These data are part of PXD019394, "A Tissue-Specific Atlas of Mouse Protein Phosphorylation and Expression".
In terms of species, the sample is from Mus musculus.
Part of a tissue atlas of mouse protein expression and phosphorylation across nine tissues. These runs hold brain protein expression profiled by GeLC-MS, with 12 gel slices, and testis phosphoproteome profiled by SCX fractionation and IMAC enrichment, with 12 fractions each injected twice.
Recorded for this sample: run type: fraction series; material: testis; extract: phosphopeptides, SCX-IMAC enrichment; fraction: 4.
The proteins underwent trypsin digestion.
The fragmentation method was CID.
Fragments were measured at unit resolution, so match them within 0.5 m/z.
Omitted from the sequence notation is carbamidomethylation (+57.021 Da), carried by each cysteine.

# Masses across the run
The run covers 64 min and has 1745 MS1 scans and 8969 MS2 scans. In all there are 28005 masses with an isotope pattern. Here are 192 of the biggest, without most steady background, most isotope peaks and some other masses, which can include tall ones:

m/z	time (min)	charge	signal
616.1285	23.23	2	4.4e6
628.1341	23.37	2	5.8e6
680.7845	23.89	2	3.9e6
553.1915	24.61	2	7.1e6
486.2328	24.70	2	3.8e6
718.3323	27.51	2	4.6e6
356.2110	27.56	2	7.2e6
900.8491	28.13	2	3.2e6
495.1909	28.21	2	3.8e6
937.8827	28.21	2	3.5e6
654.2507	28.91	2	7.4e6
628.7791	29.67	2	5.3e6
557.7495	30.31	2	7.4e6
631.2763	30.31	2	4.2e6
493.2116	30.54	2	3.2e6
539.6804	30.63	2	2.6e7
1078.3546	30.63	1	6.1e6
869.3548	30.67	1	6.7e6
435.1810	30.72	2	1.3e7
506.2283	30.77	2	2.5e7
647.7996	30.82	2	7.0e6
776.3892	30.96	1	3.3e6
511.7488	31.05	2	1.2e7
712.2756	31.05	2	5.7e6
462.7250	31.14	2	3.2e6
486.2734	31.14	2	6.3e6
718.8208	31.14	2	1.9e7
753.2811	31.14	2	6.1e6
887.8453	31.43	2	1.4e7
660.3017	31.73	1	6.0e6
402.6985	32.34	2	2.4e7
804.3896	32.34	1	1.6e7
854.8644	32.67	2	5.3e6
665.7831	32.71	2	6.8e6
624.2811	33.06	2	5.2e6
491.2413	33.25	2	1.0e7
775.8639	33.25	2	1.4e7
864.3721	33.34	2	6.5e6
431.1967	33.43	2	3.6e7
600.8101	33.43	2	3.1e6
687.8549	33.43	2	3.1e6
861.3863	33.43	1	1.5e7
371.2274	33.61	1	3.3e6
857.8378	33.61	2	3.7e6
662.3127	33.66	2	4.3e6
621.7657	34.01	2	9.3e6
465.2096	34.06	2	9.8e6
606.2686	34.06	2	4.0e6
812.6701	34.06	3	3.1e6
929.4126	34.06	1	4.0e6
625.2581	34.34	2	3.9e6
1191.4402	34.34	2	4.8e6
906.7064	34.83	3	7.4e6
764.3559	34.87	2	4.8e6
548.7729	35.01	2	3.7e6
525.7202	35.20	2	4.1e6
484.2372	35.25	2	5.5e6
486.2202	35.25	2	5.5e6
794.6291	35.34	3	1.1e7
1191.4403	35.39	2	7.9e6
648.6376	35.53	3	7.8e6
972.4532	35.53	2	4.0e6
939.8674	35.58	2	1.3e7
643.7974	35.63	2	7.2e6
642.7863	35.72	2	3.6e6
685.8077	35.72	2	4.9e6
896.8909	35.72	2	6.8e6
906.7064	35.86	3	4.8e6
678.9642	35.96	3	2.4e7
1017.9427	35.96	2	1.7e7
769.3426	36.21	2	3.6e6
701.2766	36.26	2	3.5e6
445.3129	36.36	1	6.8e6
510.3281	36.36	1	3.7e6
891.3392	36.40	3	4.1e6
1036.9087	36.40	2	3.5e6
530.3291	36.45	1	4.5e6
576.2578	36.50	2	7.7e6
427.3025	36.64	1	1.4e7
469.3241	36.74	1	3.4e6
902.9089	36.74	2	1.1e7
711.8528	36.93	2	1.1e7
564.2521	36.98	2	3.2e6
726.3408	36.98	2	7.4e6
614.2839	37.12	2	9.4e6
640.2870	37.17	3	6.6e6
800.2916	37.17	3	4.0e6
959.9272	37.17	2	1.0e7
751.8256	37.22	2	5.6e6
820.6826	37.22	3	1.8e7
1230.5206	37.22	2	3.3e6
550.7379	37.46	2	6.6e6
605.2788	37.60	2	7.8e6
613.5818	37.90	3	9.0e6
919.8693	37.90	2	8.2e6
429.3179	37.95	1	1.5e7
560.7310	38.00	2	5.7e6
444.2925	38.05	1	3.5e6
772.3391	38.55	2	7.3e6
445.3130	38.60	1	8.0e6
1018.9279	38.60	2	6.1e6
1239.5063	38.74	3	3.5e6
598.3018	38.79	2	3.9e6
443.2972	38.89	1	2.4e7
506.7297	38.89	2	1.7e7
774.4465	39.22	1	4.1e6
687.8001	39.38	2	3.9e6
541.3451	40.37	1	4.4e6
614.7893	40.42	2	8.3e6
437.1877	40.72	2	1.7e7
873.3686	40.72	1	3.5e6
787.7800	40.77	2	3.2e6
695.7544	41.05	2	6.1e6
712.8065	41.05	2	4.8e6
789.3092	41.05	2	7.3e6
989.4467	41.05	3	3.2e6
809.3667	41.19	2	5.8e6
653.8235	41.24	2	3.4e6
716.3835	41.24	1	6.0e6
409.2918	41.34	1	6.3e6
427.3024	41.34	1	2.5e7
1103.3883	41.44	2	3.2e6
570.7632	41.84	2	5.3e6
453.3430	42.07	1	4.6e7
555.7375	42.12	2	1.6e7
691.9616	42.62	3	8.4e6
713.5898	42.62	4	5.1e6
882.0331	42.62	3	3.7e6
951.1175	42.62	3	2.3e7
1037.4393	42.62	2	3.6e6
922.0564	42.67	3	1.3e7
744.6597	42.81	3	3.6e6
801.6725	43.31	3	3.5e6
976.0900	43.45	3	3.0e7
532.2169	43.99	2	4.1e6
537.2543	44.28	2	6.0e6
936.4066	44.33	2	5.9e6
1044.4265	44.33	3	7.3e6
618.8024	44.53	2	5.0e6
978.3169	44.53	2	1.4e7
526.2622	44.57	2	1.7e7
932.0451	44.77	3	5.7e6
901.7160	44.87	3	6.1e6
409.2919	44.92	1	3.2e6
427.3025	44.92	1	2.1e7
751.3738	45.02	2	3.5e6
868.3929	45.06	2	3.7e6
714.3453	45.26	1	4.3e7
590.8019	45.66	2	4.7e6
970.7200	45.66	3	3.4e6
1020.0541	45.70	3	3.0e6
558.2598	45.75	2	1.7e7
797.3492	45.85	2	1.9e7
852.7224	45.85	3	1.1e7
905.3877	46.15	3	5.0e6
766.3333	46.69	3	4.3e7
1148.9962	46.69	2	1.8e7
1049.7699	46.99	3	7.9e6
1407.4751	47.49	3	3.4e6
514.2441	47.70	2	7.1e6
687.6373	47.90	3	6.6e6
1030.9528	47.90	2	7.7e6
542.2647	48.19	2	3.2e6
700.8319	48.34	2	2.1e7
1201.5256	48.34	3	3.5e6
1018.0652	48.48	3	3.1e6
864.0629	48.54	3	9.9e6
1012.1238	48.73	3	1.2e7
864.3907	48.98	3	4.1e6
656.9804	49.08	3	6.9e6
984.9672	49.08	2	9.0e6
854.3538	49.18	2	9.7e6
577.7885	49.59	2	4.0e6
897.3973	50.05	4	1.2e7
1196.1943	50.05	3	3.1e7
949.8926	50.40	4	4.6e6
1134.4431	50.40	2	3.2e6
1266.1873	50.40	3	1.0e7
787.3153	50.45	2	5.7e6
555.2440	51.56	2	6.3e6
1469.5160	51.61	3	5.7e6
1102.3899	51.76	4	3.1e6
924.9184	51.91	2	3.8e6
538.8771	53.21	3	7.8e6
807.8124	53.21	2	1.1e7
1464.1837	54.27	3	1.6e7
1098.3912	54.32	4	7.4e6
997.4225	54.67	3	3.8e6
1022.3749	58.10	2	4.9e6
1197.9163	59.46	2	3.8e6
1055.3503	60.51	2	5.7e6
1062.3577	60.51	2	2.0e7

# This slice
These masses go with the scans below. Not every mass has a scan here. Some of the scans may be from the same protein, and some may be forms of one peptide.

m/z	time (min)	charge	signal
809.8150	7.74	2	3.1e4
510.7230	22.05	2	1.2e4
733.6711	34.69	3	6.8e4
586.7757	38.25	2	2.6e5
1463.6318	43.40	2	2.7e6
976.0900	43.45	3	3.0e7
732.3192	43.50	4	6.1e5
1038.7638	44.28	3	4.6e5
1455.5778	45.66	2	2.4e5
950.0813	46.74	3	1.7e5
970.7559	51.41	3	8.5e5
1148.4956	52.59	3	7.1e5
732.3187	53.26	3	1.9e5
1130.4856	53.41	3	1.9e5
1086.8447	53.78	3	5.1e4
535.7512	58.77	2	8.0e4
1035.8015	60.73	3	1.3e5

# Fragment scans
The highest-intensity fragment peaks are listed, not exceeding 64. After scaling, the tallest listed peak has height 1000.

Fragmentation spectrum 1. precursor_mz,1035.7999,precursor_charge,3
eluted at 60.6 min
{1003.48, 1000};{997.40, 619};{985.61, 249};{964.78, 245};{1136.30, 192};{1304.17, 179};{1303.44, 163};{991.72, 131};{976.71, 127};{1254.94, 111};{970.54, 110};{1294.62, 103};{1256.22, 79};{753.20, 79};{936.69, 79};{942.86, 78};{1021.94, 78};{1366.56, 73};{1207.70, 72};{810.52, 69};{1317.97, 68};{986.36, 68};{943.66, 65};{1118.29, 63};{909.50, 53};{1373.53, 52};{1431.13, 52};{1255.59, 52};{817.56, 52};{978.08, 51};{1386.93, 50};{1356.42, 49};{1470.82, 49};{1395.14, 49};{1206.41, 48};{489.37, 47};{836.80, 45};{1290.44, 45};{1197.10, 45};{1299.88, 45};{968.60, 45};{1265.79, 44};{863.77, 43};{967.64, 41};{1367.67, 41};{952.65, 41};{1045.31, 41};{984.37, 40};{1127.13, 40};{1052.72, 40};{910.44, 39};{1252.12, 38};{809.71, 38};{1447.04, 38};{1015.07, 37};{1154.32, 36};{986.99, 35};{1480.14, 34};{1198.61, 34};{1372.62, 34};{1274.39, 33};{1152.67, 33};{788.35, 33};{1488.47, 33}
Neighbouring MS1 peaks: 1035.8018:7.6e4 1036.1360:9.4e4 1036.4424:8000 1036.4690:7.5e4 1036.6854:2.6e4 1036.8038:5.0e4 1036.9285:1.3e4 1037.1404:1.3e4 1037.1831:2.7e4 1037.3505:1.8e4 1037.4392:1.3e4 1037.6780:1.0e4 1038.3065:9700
Proposed sequence: TGSSS(ph)PPGGLSKPGSQLDSMLGS(ph)LQSDLNK
Est. probability: 35%
Runners-up: TGS(ph)SSPPGGLSKPGSQLDSMLGS(ph)LQSDLNK (15%); TGSSS(ph)PPGGLSKPGSQLDS(ph)MLGSLQSDLNK (10%); T(ph)GSSSPPGGLSKPGSQLDSMLGS(ph)LQSDLNK (10%)
Too few site-determining ions to place the modification firmly.
Protein: Paxillin (Pxn, Q8VI36), if the peptide is right
Peak identities (first sequence):
489.37 y_4
817.56 y_7
976.71 b_20++ or y_18-H2O++
985.61 y_18++
1003.48 precursor-H3PO4+++
1152.67 b_24-H3PO4++
1254.94 y_25-H3PO4++ or y_24++
1265.79 b_25++
1290.44 b_14
1294.62 y_25-H2O++
1303.44 y_25++
1366.56 b_27++
1372.62 y_12
1480.14 b_29++

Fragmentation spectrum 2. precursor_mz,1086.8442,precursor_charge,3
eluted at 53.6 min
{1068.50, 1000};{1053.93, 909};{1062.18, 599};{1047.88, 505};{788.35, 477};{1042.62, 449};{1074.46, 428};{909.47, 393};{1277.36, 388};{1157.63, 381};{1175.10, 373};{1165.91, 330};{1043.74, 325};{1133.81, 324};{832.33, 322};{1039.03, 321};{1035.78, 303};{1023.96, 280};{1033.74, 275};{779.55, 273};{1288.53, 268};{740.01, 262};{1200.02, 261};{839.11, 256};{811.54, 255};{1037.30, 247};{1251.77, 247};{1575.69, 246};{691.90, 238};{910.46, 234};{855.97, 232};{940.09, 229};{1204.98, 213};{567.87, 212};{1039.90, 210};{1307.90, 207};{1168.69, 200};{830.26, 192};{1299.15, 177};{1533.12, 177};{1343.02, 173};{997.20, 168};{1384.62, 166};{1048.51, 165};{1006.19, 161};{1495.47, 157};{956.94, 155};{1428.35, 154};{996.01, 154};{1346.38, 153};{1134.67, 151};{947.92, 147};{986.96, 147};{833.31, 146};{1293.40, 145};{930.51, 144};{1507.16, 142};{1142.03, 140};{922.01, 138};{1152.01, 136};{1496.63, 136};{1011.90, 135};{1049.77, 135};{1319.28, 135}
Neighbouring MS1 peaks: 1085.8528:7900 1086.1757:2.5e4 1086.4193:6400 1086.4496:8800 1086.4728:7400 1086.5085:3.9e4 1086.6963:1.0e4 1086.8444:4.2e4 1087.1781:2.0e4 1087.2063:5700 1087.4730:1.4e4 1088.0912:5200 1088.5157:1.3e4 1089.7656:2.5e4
Proposed sequence: IMNMIEEIKT(ph)PISTPVSGTPQPS(ph)PMIER via the M+2 peak
Est. probability: 55%
Runners-up: IMN(deam)MIEEIKT(ph)PISTPVSGTPQPS(ph)PMIER via the M+1 peak (20%); IMNMIEEIKTPIST(ph)PVSGTPQPS(ph)PMIER via the M+2 peak (5%); IMNMIEEIKTPIS(ph)TPVSGTPQPS(ph)PMIER via the M+2 peak (5%)
Protein: BAR/IMD domain-containing adapter protein 2-like 1 (Baiap2l1, Q9DBJ3)
Peak identities (first sequence):
567.87 y_9++
788.35 y_14++
811.54 y_7-H3PO4
839.11 y_15++
909.47 y_7
910.46 y_7 isotope
1011.90 b_18++
1037.30 y_8
1053.93 precursor-H3PO4+++
1062.18 b_19++
1142.03 y_20++
1384.62 y_24++
1428.35 b_26-H3PO4++
1507.16 y_26++
1575.69 y_14

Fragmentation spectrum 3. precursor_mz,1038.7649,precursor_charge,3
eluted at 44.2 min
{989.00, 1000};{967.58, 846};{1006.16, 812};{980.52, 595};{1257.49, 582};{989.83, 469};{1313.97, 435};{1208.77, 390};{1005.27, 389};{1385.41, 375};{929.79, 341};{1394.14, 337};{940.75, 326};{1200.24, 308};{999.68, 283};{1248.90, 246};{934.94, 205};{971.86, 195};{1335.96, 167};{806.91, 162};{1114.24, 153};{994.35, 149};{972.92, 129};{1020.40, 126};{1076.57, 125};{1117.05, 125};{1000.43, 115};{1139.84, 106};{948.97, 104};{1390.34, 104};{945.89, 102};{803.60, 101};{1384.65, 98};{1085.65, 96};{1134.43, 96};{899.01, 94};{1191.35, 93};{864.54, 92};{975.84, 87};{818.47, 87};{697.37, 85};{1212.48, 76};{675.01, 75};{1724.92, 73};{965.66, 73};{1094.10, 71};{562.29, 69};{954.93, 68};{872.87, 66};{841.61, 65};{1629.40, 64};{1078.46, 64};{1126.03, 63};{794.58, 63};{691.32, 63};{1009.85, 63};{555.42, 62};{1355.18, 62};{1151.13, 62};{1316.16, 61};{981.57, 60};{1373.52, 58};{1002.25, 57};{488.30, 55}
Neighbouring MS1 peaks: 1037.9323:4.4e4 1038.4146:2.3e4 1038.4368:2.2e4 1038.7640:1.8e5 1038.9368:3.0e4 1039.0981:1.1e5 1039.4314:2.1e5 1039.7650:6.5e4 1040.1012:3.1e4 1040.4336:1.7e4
Proposed sequence: DVICIDNDS(ph)AS(ph)EELTEKDTQESQSLK
Est. probability: 30%
Runners-up: DVICIDNDSAS(ph)EELTEKDT(ph)QESQSLK (15%); DVICIDNDS(ph)ASEELTEKDT(ph)QESQSLK (10%); DVICIDNDSASEELT(ph)EKDT(ph)QESQSLK (10%)
Too few site-determining ions to place the modification firmly.
Protein: RecQ-like DNA helicase BLM (Blm, O88700), if the peptide is right
Peak identities (first sequence):
488.30 b_4
562.29 y_5
691.32 y_6
697.37 y_12++
818.47 y_14++
929.79 y_23+++
934.94 y_24-H3PO4+++
967.58 y_24+++ or b_16-H2O++
1002.25 y_17++
1006.16 precursor-H3PO4+++
1076.57 y_18-H2O++
1085.65 y_18++
1094.10 y_19-H3PO4++
1134.43 y_19-NH3++ or y_19-H2O++
1139.84 b_19-H2O++ or b_19-NH3++
1151.13 y_20-H3PO4++
1200.24 y_20++
1208.77 y_21-H3PO4++
1212.48 b_20++
1257.49 y_21++
1313.97 y_22++
1335.96 b_23-H3PO4++
1384.65 b_23++
1394.14 y_23++

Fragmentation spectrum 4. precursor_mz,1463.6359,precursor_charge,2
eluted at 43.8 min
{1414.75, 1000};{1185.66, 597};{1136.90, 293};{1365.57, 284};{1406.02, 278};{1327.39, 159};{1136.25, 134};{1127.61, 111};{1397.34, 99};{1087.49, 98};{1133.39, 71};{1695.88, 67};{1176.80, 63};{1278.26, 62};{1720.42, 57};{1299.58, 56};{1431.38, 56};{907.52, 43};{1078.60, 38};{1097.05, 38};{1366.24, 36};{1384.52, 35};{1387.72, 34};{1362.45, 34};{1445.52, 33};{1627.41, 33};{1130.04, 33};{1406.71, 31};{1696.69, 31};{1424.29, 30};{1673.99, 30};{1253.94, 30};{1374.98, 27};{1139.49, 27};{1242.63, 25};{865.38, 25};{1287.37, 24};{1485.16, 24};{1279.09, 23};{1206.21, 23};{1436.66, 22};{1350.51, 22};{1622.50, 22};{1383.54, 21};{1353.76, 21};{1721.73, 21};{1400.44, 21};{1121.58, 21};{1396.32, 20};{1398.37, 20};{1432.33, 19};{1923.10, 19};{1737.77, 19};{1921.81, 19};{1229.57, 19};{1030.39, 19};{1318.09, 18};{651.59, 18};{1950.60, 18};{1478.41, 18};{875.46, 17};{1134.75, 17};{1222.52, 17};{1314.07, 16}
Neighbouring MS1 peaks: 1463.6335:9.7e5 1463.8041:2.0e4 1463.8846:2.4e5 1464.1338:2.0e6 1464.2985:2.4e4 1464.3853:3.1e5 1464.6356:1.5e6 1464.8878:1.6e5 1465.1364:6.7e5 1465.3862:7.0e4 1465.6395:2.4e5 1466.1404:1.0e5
Proposed sequence: TGDLGIPPNPEDRS(ph)PS(ph)PEPIYNSEGK
Est. probability: 90%
Runners-up: none
Protein: Splicing factor 1 (Sf1, Q64213)
Peak identities:
865.38 b_9
1127.61 y_19-H2O++
1133.39 y_10
1136.25 y_20-H3PO4++
1136.90 y_19++
1185.66 y_20++
1206.21 b_12
1299.58 y_12-H3PO4
1327.39 y_23++
1362.45 b_13
1384.52 y_24++
1397.34 y_12
1398.37 y_12 isotope
1414.75 precursor-H3PO4++
1431.38 b_14-H3PO4
1432.33 b_14-H3PO4 isotope
1622.50 y_14-H3PO4
1720.42 y_14
1921.81 b_18-H3PO4

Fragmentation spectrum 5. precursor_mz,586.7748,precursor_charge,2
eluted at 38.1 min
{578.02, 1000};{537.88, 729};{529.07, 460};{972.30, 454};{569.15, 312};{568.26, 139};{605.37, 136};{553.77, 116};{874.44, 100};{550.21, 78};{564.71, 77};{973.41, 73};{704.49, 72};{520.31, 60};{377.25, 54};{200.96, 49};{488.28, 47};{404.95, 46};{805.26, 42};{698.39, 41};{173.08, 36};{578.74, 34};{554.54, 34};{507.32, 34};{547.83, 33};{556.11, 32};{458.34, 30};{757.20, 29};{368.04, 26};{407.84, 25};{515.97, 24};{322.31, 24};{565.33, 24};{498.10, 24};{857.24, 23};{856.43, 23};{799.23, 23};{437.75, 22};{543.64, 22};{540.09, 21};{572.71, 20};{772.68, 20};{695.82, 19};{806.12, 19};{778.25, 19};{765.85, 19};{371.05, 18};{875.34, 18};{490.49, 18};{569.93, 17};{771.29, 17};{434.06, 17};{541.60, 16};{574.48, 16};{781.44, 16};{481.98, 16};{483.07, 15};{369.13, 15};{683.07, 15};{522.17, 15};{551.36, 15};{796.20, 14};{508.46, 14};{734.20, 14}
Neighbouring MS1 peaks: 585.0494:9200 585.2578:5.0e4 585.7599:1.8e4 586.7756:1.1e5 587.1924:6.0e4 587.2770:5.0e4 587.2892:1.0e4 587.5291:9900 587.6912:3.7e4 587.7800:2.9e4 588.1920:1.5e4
Proposed sequence: SIS(ph)TVDLTEK
Est. probability: 98%
Runners-up: none
Protein: BAR/IMD domain-containing adapter protein 2-like 1 (Baiap2l1, Q9DBJ3)
Peak identities:
173.08 a_2
200.96 b_2
368.04 b_3
377.25 y_3
437.75 y_8-H3PO4++
537.88 precursor-H3PO4++
550.21 b_5-H2O
551.36 b_5-H2O isotope
568.26 b_5
578.02 precursor-H2O++
605.37 y_5
698.39 b_7-H3PO4
704.49 y_6
874.44 y_8-H3PO4
875.34 y_8-H3PO4 isotope
972.30 y_8
973.41 y_8 isotope

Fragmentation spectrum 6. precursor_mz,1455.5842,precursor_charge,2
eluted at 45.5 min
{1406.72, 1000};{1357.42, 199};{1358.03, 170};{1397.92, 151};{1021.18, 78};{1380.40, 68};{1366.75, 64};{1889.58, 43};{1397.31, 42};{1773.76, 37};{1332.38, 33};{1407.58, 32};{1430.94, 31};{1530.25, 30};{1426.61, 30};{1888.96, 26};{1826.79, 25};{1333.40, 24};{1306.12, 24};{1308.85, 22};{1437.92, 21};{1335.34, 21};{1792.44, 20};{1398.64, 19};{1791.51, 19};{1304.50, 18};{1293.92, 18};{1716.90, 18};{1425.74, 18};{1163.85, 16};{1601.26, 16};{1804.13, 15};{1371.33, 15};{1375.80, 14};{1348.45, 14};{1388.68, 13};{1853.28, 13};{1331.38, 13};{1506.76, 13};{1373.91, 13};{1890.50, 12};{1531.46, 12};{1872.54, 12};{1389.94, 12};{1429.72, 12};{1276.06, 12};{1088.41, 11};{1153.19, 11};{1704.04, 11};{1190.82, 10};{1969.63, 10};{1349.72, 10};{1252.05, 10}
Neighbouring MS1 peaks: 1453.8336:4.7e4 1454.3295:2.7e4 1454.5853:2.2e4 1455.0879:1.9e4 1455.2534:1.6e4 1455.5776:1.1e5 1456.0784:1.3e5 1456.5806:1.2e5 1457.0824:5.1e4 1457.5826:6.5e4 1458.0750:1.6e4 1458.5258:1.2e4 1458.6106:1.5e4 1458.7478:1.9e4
Proposed sequence: MGQAGS(ph)TIS(ph)NSHAQPFDFPDDSQNAK
Est. probability: 25%
Runners-up: MGQAGS(ph)TISNS(ph)HAQPFDFPDDSQNAK (20%); MGQAGS(ph)T(ph)ISNSHAQPFDFPDDSQNAK (15%); MGQAGSTIS(ph)NS(ph)HAQPFDFPDDSQNAK (15%)
Too few site-determining ions to place the modification firmly.
Protein: Gap junction alpha-1 protein (Gja1, P23242), if the peptide is right
Peak identities (first sequence):
1021.18 y_9
1380.40 y_12
1406.72 precursor-H3PO4++
1530.25 b_14
1791.51 b_17-H3PO4
1792.44 b_17-H3PO4 isotope
1889.58 b_17
1890.50 b_17 isotope

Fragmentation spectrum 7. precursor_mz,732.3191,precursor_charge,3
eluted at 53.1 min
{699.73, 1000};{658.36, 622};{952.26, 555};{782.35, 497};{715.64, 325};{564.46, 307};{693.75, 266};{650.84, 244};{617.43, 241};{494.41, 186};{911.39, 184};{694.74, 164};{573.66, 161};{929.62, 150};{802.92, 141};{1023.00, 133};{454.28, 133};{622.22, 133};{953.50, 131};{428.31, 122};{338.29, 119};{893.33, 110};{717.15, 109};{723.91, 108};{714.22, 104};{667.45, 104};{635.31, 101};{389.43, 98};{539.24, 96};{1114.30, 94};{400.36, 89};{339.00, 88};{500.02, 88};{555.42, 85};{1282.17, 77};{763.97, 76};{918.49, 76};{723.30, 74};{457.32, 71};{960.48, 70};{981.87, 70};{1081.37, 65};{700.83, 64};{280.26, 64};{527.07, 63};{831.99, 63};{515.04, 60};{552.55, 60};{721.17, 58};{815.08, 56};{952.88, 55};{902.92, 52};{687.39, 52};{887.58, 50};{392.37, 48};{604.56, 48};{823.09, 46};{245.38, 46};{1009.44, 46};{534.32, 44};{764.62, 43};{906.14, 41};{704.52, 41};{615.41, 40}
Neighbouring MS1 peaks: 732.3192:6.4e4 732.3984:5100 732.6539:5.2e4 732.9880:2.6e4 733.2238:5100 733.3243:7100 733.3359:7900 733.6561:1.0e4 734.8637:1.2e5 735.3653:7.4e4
Proposed sequence: LGS(ph)PRGS(ph)GLEEGLDDYLTR
Est. probability: 99%
Runners-up: none
Protein: Centrosomal protein of 120 kDa (Cep120, Q7TSG1)
Peak identities:
338.29 b_3
389.43 y_3
534.32 y_4-H2O
573.66 b_11-H3PO4++
622.22 b_11++
650.84 b_12++
658.36 b_13-H3PO4++
667.45 y_5
699.73 precursor-H3PO4+++
715.64 b_14-H3PO4++
717.15 b_7-H3PO4
782.35 y_6
802.92 y_14++
815.08 b_7
831.99 y_15-H3PO4++
887.58 b_9-H3PO4
911.39 b_17-H3PO4++
929.62 y_16++
952.26 y_8
960.48 b_17++
1081.37 y_9
1114.30 b_10

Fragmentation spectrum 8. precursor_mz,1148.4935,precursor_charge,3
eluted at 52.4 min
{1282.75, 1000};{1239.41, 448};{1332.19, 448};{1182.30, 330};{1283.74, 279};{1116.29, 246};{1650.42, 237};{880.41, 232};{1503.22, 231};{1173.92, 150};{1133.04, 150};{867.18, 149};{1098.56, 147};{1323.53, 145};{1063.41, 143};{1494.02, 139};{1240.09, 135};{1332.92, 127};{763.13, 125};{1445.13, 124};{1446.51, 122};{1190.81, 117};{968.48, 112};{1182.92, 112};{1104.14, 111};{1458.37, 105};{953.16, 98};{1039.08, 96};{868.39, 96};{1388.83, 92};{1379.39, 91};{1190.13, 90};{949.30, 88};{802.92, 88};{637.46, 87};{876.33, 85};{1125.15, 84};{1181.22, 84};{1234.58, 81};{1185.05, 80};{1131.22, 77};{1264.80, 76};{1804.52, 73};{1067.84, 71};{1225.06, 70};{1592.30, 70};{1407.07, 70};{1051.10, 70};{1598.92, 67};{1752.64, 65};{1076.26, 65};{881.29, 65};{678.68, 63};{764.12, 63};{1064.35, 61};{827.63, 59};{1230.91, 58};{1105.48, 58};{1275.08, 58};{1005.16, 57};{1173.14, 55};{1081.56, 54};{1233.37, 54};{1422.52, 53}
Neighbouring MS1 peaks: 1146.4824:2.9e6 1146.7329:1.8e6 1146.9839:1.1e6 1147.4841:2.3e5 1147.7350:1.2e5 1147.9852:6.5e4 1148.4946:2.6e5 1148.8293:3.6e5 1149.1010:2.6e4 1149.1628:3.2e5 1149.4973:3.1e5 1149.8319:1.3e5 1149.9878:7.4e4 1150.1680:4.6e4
Proposed sequence: ENPVLDIVSNPEQSAVEQGDSNS(ph)S(ph)FNEHLK
Est. probability: 25%
Runners-up: ENPVLDIVSNPEQSAVEQGDS(ph)NSS(ph)FNEHLK (20%); ENPVLDIVSNPEQSAVEQGDS(ph)NS(ph)SFNEHLK (20%); ENPVLDIVSNPEQS(ph)AVEQGDSNSS(ph)FNEHLK (10%)
Too few site-determining ions to place the modification firmly.
Protein: TP53-binding protein 1 (Tp53bp1, P70399), if the peptide is right
Peak identities (first sequence):
827.63 y_14-H3PO4++
876.33 y_14++
880.41 b_8
881.29 b_8 isotope
1005.16 y_17++
1063.41 b_10-H2O
1064.35 b_10-H2O isotope
1081.56 b_10
1116.29 precursor-H3PO4+++
1133.04 y_20-H3PO4++
1173.14 y_20-H2O++
1182.30 y_20++
1190.13 y_21-H3PO4++
1233.37 y_22-H3PO4++
1239.41 y_21++
1282.75 y_22++
1332.19 y_23++
1388.83 y_24++
1446.51 y_25++
1752.64 y_15-H3PO4

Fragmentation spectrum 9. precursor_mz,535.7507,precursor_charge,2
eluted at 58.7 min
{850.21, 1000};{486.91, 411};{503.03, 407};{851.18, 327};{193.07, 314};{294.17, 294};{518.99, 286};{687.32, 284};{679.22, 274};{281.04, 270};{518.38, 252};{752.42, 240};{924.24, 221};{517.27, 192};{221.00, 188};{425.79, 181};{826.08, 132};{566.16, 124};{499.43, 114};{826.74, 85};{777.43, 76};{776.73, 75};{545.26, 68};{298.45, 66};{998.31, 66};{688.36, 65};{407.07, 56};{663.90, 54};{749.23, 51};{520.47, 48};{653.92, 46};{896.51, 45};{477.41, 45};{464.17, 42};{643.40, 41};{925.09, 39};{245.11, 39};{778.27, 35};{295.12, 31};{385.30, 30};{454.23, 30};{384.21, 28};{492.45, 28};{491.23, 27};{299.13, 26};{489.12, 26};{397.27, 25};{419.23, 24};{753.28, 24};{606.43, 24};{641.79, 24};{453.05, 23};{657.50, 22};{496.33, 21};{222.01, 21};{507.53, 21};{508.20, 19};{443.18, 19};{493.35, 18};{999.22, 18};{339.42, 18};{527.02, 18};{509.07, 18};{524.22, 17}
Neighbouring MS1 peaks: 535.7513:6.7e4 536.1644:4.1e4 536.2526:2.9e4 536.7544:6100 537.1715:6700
Proposed sequence: GYYS(ph)LIFK
Est. probability: 99%
Runners-up: none
Protein: MAGE family member A13 (Magea13, Q99PA7)
Peak identities:
193.07 a_2
221.00 b_2
294.17 y_2
384.21 b_3
407.07 y_3
425.79 y_6++
453.05 b_4-H3PO4
486.91 precursor-H3PO4++
566.16 b_5-H3PO4
679.22 b_6-H3PO4
687.32 y_5
688.36 y_5 isotope
749.23 a_6
752.42 y_6-H3PO4
753.28 y_6-H3PO4 isotope
777.43 b_6
778.27 b_6 isotope
850.21 y_6
851.18 y_6 isotope
924.24 b_7
925.09 b_7 isotope

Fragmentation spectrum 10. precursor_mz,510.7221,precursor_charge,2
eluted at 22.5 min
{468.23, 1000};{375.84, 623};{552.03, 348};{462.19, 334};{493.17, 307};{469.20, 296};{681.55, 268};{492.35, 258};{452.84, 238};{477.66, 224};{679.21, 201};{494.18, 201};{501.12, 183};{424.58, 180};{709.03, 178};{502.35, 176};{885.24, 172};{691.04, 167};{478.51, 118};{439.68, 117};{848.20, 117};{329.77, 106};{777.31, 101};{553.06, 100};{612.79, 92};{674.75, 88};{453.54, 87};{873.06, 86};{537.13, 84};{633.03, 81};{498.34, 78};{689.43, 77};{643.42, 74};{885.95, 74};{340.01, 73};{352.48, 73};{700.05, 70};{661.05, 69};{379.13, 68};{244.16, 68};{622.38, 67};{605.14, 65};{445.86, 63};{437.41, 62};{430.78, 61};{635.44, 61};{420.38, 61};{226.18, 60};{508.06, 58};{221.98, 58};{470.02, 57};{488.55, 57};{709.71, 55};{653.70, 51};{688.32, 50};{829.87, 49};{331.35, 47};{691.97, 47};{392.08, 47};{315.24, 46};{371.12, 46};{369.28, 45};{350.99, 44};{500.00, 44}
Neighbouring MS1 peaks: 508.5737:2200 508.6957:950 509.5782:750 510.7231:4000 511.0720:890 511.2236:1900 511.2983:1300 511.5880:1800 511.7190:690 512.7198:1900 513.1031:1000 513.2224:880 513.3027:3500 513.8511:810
Proposed sequence: ATS(ph)PDPGAPK
Est. probability: 98%
Runners-up: none
Protein: Forkhead box protein S1 (Foxs1, Q61574)
Peak identities:
244.16 y_2
315.24 y_3
340.01 b_3
375.84 y_8-H3PO4++
424.58 y_8++
462.19 precursor-H3PO4++
552.03 b_5
553.06 b_5 isotope
679.21 b_8-H3PO4
777.31 b_8
848.20 y_8

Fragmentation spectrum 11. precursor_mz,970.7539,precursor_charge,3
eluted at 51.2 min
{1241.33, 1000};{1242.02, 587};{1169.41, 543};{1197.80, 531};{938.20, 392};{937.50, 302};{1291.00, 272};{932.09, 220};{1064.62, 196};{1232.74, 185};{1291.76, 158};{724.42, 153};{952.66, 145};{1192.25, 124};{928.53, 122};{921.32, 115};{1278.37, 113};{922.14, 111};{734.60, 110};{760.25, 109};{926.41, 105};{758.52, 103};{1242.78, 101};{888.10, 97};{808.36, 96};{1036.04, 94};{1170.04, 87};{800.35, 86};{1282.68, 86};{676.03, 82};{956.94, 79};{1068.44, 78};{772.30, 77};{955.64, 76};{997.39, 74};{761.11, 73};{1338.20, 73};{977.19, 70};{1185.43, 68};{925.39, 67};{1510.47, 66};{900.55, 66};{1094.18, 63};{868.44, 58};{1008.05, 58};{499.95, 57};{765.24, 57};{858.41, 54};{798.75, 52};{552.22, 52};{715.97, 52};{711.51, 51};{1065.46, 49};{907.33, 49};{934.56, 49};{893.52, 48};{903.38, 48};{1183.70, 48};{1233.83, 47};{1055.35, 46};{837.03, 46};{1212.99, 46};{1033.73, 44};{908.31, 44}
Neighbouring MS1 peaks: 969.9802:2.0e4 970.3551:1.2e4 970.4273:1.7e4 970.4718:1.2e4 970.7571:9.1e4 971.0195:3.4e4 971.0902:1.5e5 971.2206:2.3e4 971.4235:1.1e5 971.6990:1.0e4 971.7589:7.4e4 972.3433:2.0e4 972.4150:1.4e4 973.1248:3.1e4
Proposed sequence: ETVVSGPLGVEDIS(ph)PSMS(ph)PDDKSFTR
Est. probability: 75%
Runners-up: ETVVSGPLGVEDIS(ph)PS(ph)MSPDDKSFTR (10%); ETVVSGPLGVEDIS(ph)PSMSPDDKS(ph)FTR (10%)
Too few site-determining ions to place the modification firmly.
Protein: TP53-binding protein 1 (Tp53bp1, P70399)
Peak identities (first sequence):
676.03 y_11++
724.42 y_12++
868.44 y_7
938.20 precursor-H3PO4+++
1036.04 y_17++
1064.62 y_18++
1068.44 b_11
1169.41 y_20++
1183.70 b_12
1197.80 y_21++
1232.74 y_22-H2O++
1241.33 y_22++
1291.00 y_23++

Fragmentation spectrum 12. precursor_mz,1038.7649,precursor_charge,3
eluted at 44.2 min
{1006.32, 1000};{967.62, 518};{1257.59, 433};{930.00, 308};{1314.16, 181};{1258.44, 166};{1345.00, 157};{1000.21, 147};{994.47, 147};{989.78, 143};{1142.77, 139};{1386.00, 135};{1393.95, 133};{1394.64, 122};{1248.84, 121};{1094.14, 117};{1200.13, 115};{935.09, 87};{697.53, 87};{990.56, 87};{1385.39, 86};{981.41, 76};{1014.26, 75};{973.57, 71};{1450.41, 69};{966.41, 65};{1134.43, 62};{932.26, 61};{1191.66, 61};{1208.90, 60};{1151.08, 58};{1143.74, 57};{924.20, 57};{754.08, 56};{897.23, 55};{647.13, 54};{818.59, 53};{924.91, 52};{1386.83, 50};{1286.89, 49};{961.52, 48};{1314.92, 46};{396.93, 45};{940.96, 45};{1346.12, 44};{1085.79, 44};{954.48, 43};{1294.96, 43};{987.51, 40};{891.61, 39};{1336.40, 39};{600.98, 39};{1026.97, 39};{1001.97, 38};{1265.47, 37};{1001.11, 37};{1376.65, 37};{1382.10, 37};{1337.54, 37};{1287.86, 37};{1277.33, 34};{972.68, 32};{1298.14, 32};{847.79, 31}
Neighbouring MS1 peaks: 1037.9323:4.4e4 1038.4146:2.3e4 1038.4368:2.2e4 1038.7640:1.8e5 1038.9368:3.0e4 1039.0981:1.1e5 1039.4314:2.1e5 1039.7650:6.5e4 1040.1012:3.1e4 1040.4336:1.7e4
Proposed sequence: DVICIDNDS(ph)AS(ph)EELTEKDTQESQSLK
Est. probability: 75%
Runners-up: DVICIDNDS(ph)ASEELTEKDTQES(ph)QSLK (10%)
Too few site-determining ions to place the modification firmly.
Protein: RecQ-like DNA helicase BLM (Blm, O88700)
Peak identities (first sequence):
697.53 y_12++
754.08 y_13++
818.59 y_14++
930.00 y_23+++
966.41 y_16++
967.62 y_24+++ or b_16-H2O++
1001.97 y_17++
1006.32 precursor-H3PO4+++
1094.14 y_19-H3PO4++
1142.77 y_19++
1151.08 y_20-H3PO4++
1200.13 y_20++
1248.84 y_21-H2O++ or y_21-NH3++
1257.59 y_21++
1314.16 y_22++
1345.00 y_23-H3PO4++
1376.65 y_12-NH3
1385.39 y_23-H2O++ or y_23-NH3++
1393.95 y_23++

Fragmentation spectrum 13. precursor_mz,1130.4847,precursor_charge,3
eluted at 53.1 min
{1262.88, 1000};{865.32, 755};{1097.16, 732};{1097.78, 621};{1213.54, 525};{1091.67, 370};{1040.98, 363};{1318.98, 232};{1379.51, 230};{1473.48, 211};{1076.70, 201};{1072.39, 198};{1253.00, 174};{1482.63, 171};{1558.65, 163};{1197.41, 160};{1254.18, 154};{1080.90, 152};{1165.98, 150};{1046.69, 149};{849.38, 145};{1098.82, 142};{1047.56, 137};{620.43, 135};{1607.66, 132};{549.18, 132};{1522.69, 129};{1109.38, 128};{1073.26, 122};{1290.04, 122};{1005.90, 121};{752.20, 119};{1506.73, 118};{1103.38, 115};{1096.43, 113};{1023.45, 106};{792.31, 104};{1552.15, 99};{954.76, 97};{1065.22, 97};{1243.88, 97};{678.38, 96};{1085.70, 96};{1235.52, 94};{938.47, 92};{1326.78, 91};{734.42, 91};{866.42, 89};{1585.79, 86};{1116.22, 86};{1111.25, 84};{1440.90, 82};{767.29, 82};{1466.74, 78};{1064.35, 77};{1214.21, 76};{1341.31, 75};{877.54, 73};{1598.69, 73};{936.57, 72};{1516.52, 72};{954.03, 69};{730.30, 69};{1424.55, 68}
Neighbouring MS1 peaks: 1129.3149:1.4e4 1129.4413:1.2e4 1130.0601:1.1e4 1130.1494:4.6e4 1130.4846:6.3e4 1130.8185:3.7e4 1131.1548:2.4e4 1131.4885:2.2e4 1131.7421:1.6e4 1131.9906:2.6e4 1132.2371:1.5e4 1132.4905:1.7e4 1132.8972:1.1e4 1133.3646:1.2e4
Proposed sequence: RSDS(ph)PEIPFQAATGS(ph)SDGLDSSSSGNSFVGLR via the M+1 peak
Est. probability: 45%
Runners-up: RSDS(ph)PEIPFQAATGSS(ph)DGLDSSSSGNSFVGLR via the M+1 peak (30%); RS(ph)DSPEIPFQAATGS(ph)SDGLDSSSSGNSFVGLR via the M+1 peak (10%); RS(ph)DSPEIPFQAATGSS(ph)DGLDSSSSGNSFVGLR via the M+1 peak (5%)
Too few site-determining ions to place the modification firmly.
Protein: TP53-binding protein 1 (Tp53bp1, P70399)
Peak identities (first sequence):
678.38 y_6
752.20 b_6
767.29 b_7-H3PO4
792.31 y_7
849.38 y_8
865.32 b_7
866.42 b_7 isotope
877.54 y_18-H3PO4++
936.57 y_9
954.03 b_17++
954.76 y_19++
1005.90 y_20++
1023.45 y_10
1040.98 y_21++
1076.70 y_22++
1091.67 y_23-H3PO4++
1096.43 b_20++
1097.16 precursor-H3PO4+++
1109.38 b_9
1197.41 y_12
1213.54 y_25-H3PO4++
1214.21 y_24++
1262.88 y_25++
1290.04 b_25-H2O++
1318.98 y_26++
1379.51 b_12
1424.55 b_28-H3PO4++
1466.74 y_29-H3PO4++
1473.48 b_28++ or b_29-H3PO4++
1482.63 y_15
1506.73 y_29-H2O++
1522.69 b_29++
1558.65 b_31-H3PO4++
1598.69 b_31-H2O++
1607.66 b_31++ or y_31-H2O++

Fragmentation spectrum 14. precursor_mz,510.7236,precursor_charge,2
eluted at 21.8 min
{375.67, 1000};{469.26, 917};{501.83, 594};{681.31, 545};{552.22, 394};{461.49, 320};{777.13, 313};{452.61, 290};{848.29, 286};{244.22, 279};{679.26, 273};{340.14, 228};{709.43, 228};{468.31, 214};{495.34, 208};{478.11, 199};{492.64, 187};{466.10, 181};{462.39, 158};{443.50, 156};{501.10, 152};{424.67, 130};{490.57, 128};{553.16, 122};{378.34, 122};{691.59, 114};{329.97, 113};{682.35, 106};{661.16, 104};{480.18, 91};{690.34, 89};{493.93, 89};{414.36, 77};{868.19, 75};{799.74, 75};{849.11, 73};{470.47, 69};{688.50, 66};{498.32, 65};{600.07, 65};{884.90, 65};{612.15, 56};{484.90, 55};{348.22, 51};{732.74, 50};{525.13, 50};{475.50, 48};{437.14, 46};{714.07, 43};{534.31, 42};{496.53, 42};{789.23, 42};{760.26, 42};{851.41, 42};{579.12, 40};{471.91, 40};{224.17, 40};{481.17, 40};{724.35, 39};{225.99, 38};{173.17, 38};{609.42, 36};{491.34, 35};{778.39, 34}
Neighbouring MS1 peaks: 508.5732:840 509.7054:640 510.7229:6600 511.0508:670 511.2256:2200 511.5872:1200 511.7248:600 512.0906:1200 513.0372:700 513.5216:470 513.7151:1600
Same precursor as scan 10. The peaks in common include that scan's b_3, b_5, b_8, y_2, y_8 and y_8++.
Proposed sequence: ATS(ph)PDPGAPK
Est. probability: 99%
Runners-up: none
Protein: Forkhead box protein S1 (Foxs1, Q61574)
Peak identities:
173.17 b_2
244.22 y_2
340.14 b_3
375.67 y_8-H3PO4++
424.67 y_8++
437.14 b_4
461.49 precursor-H3PO4++
469.26 y_5
501.83 precursor-H2O++
552.22 b_5
553.16 b_5 isotope
679.26 b_8-H3PO4
681.31 y_7
682.35 y_7 isotope
777.13 b_8
848.29 y_8
849.11 y_8 isotope
851.41 y_9-H3PO4

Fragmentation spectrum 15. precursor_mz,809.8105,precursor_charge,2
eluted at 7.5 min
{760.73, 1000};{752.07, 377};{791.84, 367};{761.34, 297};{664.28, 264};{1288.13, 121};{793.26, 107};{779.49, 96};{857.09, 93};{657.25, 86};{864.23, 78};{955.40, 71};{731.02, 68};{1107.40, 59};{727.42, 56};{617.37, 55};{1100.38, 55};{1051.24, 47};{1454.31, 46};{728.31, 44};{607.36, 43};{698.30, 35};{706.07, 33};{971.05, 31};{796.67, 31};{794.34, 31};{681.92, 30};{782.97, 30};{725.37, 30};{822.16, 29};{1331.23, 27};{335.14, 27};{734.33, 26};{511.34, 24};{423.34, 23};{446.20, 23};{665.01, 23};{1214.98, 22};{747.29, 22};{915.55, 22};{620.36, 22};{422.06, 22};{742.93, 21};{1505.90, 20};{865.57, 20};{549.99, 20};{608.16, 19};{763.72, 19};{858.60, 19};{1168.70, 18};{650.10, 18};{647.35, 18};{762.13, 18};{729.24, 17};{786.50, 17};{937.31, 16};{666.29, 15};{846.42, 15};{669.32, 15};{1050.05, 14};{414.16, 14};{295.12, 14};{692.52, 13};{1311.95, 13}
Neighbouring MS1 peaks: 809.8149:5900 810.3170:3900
Proposed sequence: ASEGS(ph)GGEAEGGQSTSK
Est. probability: 90%
Runners-up: none
Protein: MAGE family member A13 (Magea13, Q99PA7)
Peak identities:
335.14 y_3
414.16 b_5-H3PO4
422.06 y_4
607.36 y_6
617.37 y_14-H3PO4++
657.25 b_8-H3PO4
664.28 y_7
681.92 y_15-H3PO4++
725.37 y_16-H3PO4++
731.02 y_15++
760.73 precursor-H3PO4++
793.26 y_8
794.34 y_8 isotope
857.09 b_10-H3PO4
864.23 y_9
955.40 b_10
1051.24 b_12-H2O
1107.40 y_12
1454.31 b_16-H2O

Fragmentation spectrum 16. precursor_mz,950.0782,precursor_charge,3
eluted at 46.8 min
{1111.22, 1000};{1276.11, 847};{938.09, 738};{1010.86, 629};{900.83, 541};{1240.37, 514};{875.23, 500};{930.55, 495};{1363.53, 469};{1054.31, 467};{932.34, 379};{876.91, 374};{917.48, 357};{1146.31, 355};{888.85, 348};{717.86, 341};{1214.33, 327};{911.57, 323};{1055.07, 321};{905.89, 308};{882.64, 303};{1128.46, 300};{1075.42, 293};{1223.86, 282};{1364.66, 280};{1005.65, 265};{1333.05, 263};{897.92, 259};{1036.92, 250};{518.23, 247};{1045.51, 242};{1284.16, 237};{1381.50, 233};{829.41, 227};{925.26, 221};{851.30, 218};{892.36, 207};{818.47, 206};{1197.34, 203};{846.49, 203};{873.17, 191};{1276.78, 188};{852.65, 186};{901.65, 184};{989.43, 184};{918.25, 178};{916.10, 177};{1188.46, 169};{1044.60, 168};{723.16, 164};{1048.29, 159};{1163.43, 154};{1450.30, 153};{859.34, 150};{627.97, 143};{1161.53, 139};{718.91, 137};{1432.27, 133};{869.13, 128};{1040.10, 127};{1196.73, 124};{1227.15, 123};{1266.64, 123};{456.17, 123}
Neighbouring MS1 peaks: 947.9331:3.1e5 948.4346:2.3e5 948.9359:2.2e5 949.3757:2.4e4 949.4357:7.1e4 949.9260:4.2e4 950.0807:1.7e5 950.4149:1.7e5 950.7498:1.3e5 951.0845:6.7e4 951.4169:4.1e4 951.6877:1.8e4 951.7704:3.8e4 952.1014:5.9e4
Proposed sequence: ALLASTAISTAVDNSGSGDKPSS(ph)VSHS(ph)E
Est. probability: 15%
Runners-up: ALLASTAISTAVDNSGSGDKPSS(ph)VS(ph)HSE (15%); ALLASTAISTAVDNSGSGDKPSSVS(ph)HS(ph)E (10%); ALLASTAISTAVDNSGSGDKPS(ph)SVS(ph)HSE (10%)
Too few site-determining ions to place the modification firmly.
Protein: MAGE family member A13 (Magea13, Q99PA7), if the peptide is right
Peak identities (first sequence):
456.17 b_5
851.30 y_25+++
875.23 y_16++
888.85 y_26+++
892.36 y_7
911.57 y_18-H3PO4++ or b_10-H2O
917.48 precursor-H3PO4+++
925.26 y_17++
930.55 b_20++
989.43 y_8
1005.65 y_20-H3PO4++
1010.86 y_19++
1045.51 y_20-H2O++
1054.31 y_20++
1111.22 y_21++
1146.31 y_22++
1197.34 y_23++
1227.15 y_25-H3PO4++
1240.37 y_24++
1276.11 y_25++
1333.05 y_26++

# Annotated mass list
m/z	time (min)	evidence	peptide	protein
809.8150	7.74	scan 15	ASEGS(ph)GGEAEGGQSTSK	Magea13
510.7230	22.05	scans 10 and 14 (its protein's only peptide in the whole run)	ATS(ph)PDPGAPK	Foxs1 (rests on one peptide)
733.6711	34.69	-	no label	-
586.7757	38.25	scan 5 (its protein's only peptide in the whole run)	SIS(ph)TVDLTEK	Baiap2l1 (rests on one peptide)
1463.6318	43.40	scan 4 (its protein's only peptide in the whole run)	TGDLGIPPNPEDRS(ph)PS(ph)PEPIYNSEGK	Sf1 (rests on one peptide)
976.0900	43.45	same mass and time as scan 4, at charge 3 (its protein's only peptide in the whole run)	TGDLGIPPNPEDRS(ph)PS(ph)PEPIYNSEGK	Sf1 (rests on one peptide)
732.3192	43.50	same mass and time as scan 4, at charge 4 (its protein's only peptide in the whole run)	TGDLGIPPNPEDRS(ph)PS(ph)PEPIYNSEGK	Sf1 (rests on one peptide)
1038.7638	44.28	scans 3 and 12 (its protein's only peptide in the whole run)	DVICIDNDS(ph)AS(ph)EELTEKDTQESQSLK (site uncertain)	Blm (rests on one peptide)
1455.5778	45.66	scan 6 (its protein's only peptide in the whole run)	MGQAGS(ph)TIS(ph)NSHAQPFDFPDDSQNAK (only a guess)	Gja1, if the peptide is right (rests on one peptide)
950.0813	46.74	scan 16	ALLASTAISTAVDNSGSGDKPSS(ph)VSHS(ph)E (only a guess)	Magea13, if the peptide is right
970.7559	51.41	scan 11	ETVVSGPLGVEDIS(ph)PSMS(ph)PDDKSFTR (site uncertain)	Tp53bp1
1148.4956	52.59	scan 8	ENPVLDIVSNPEQSAVEQGDSNS(ph)S(ph)FNEHLK (only a guess)	Tp53bp1, if the peptide is right
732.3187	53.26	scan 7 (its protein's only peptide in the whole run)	LGS(ph)PRGS(ph)GLEEGLDDYLTR	Cep120 (rests on one peptide)
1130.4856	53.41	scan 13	RSDS(ph)PEIPFQAATGS(ph)SDGLDSSSSGNSFVGLR via the M+1 peak (site uncertain)	Tp53bp1
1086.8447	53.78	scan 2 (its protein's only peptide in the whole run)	IMNMIEEIKT(ph)PISTPVSGTPQPS(ph)PMIER via the M+2 peak (modification uncertain)	Baiap2l1 (rests on one peptide)
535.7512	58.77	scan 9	GYYS(ph)LIFK	Magea13
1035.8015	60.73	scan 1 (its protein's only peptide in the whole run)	TGSSS(ph)PPGGLSKPGSQLDSMLGS(ph)LQSDLNK (only a guess)	Pxn, if the peptide is right (rests on one peptide)

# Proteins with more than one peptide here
- Scans 2 and 5: 2 peptides of BAR/IMD domain-containing adapter protein 2-like 1 (Baiap2l1, Q9DBJ3). These scans cover residues 239-266 and 419-428 of its 514 residues.
- Scans 9 and 15: 2 peptides of MAGE family member A13 (Magea13, Q99PA7). These scans cover residues 55-71 and 120-127 of its 320 residues. Scan 16 may belong here too.
- Scans 11 and 13: 2 peptides of TP53-binding protein 1 (Tp53bp1, P70399). These scans cover residues 1410-1435 and 1456-1487 of its 1969 residues. Scan 8 may belong here too.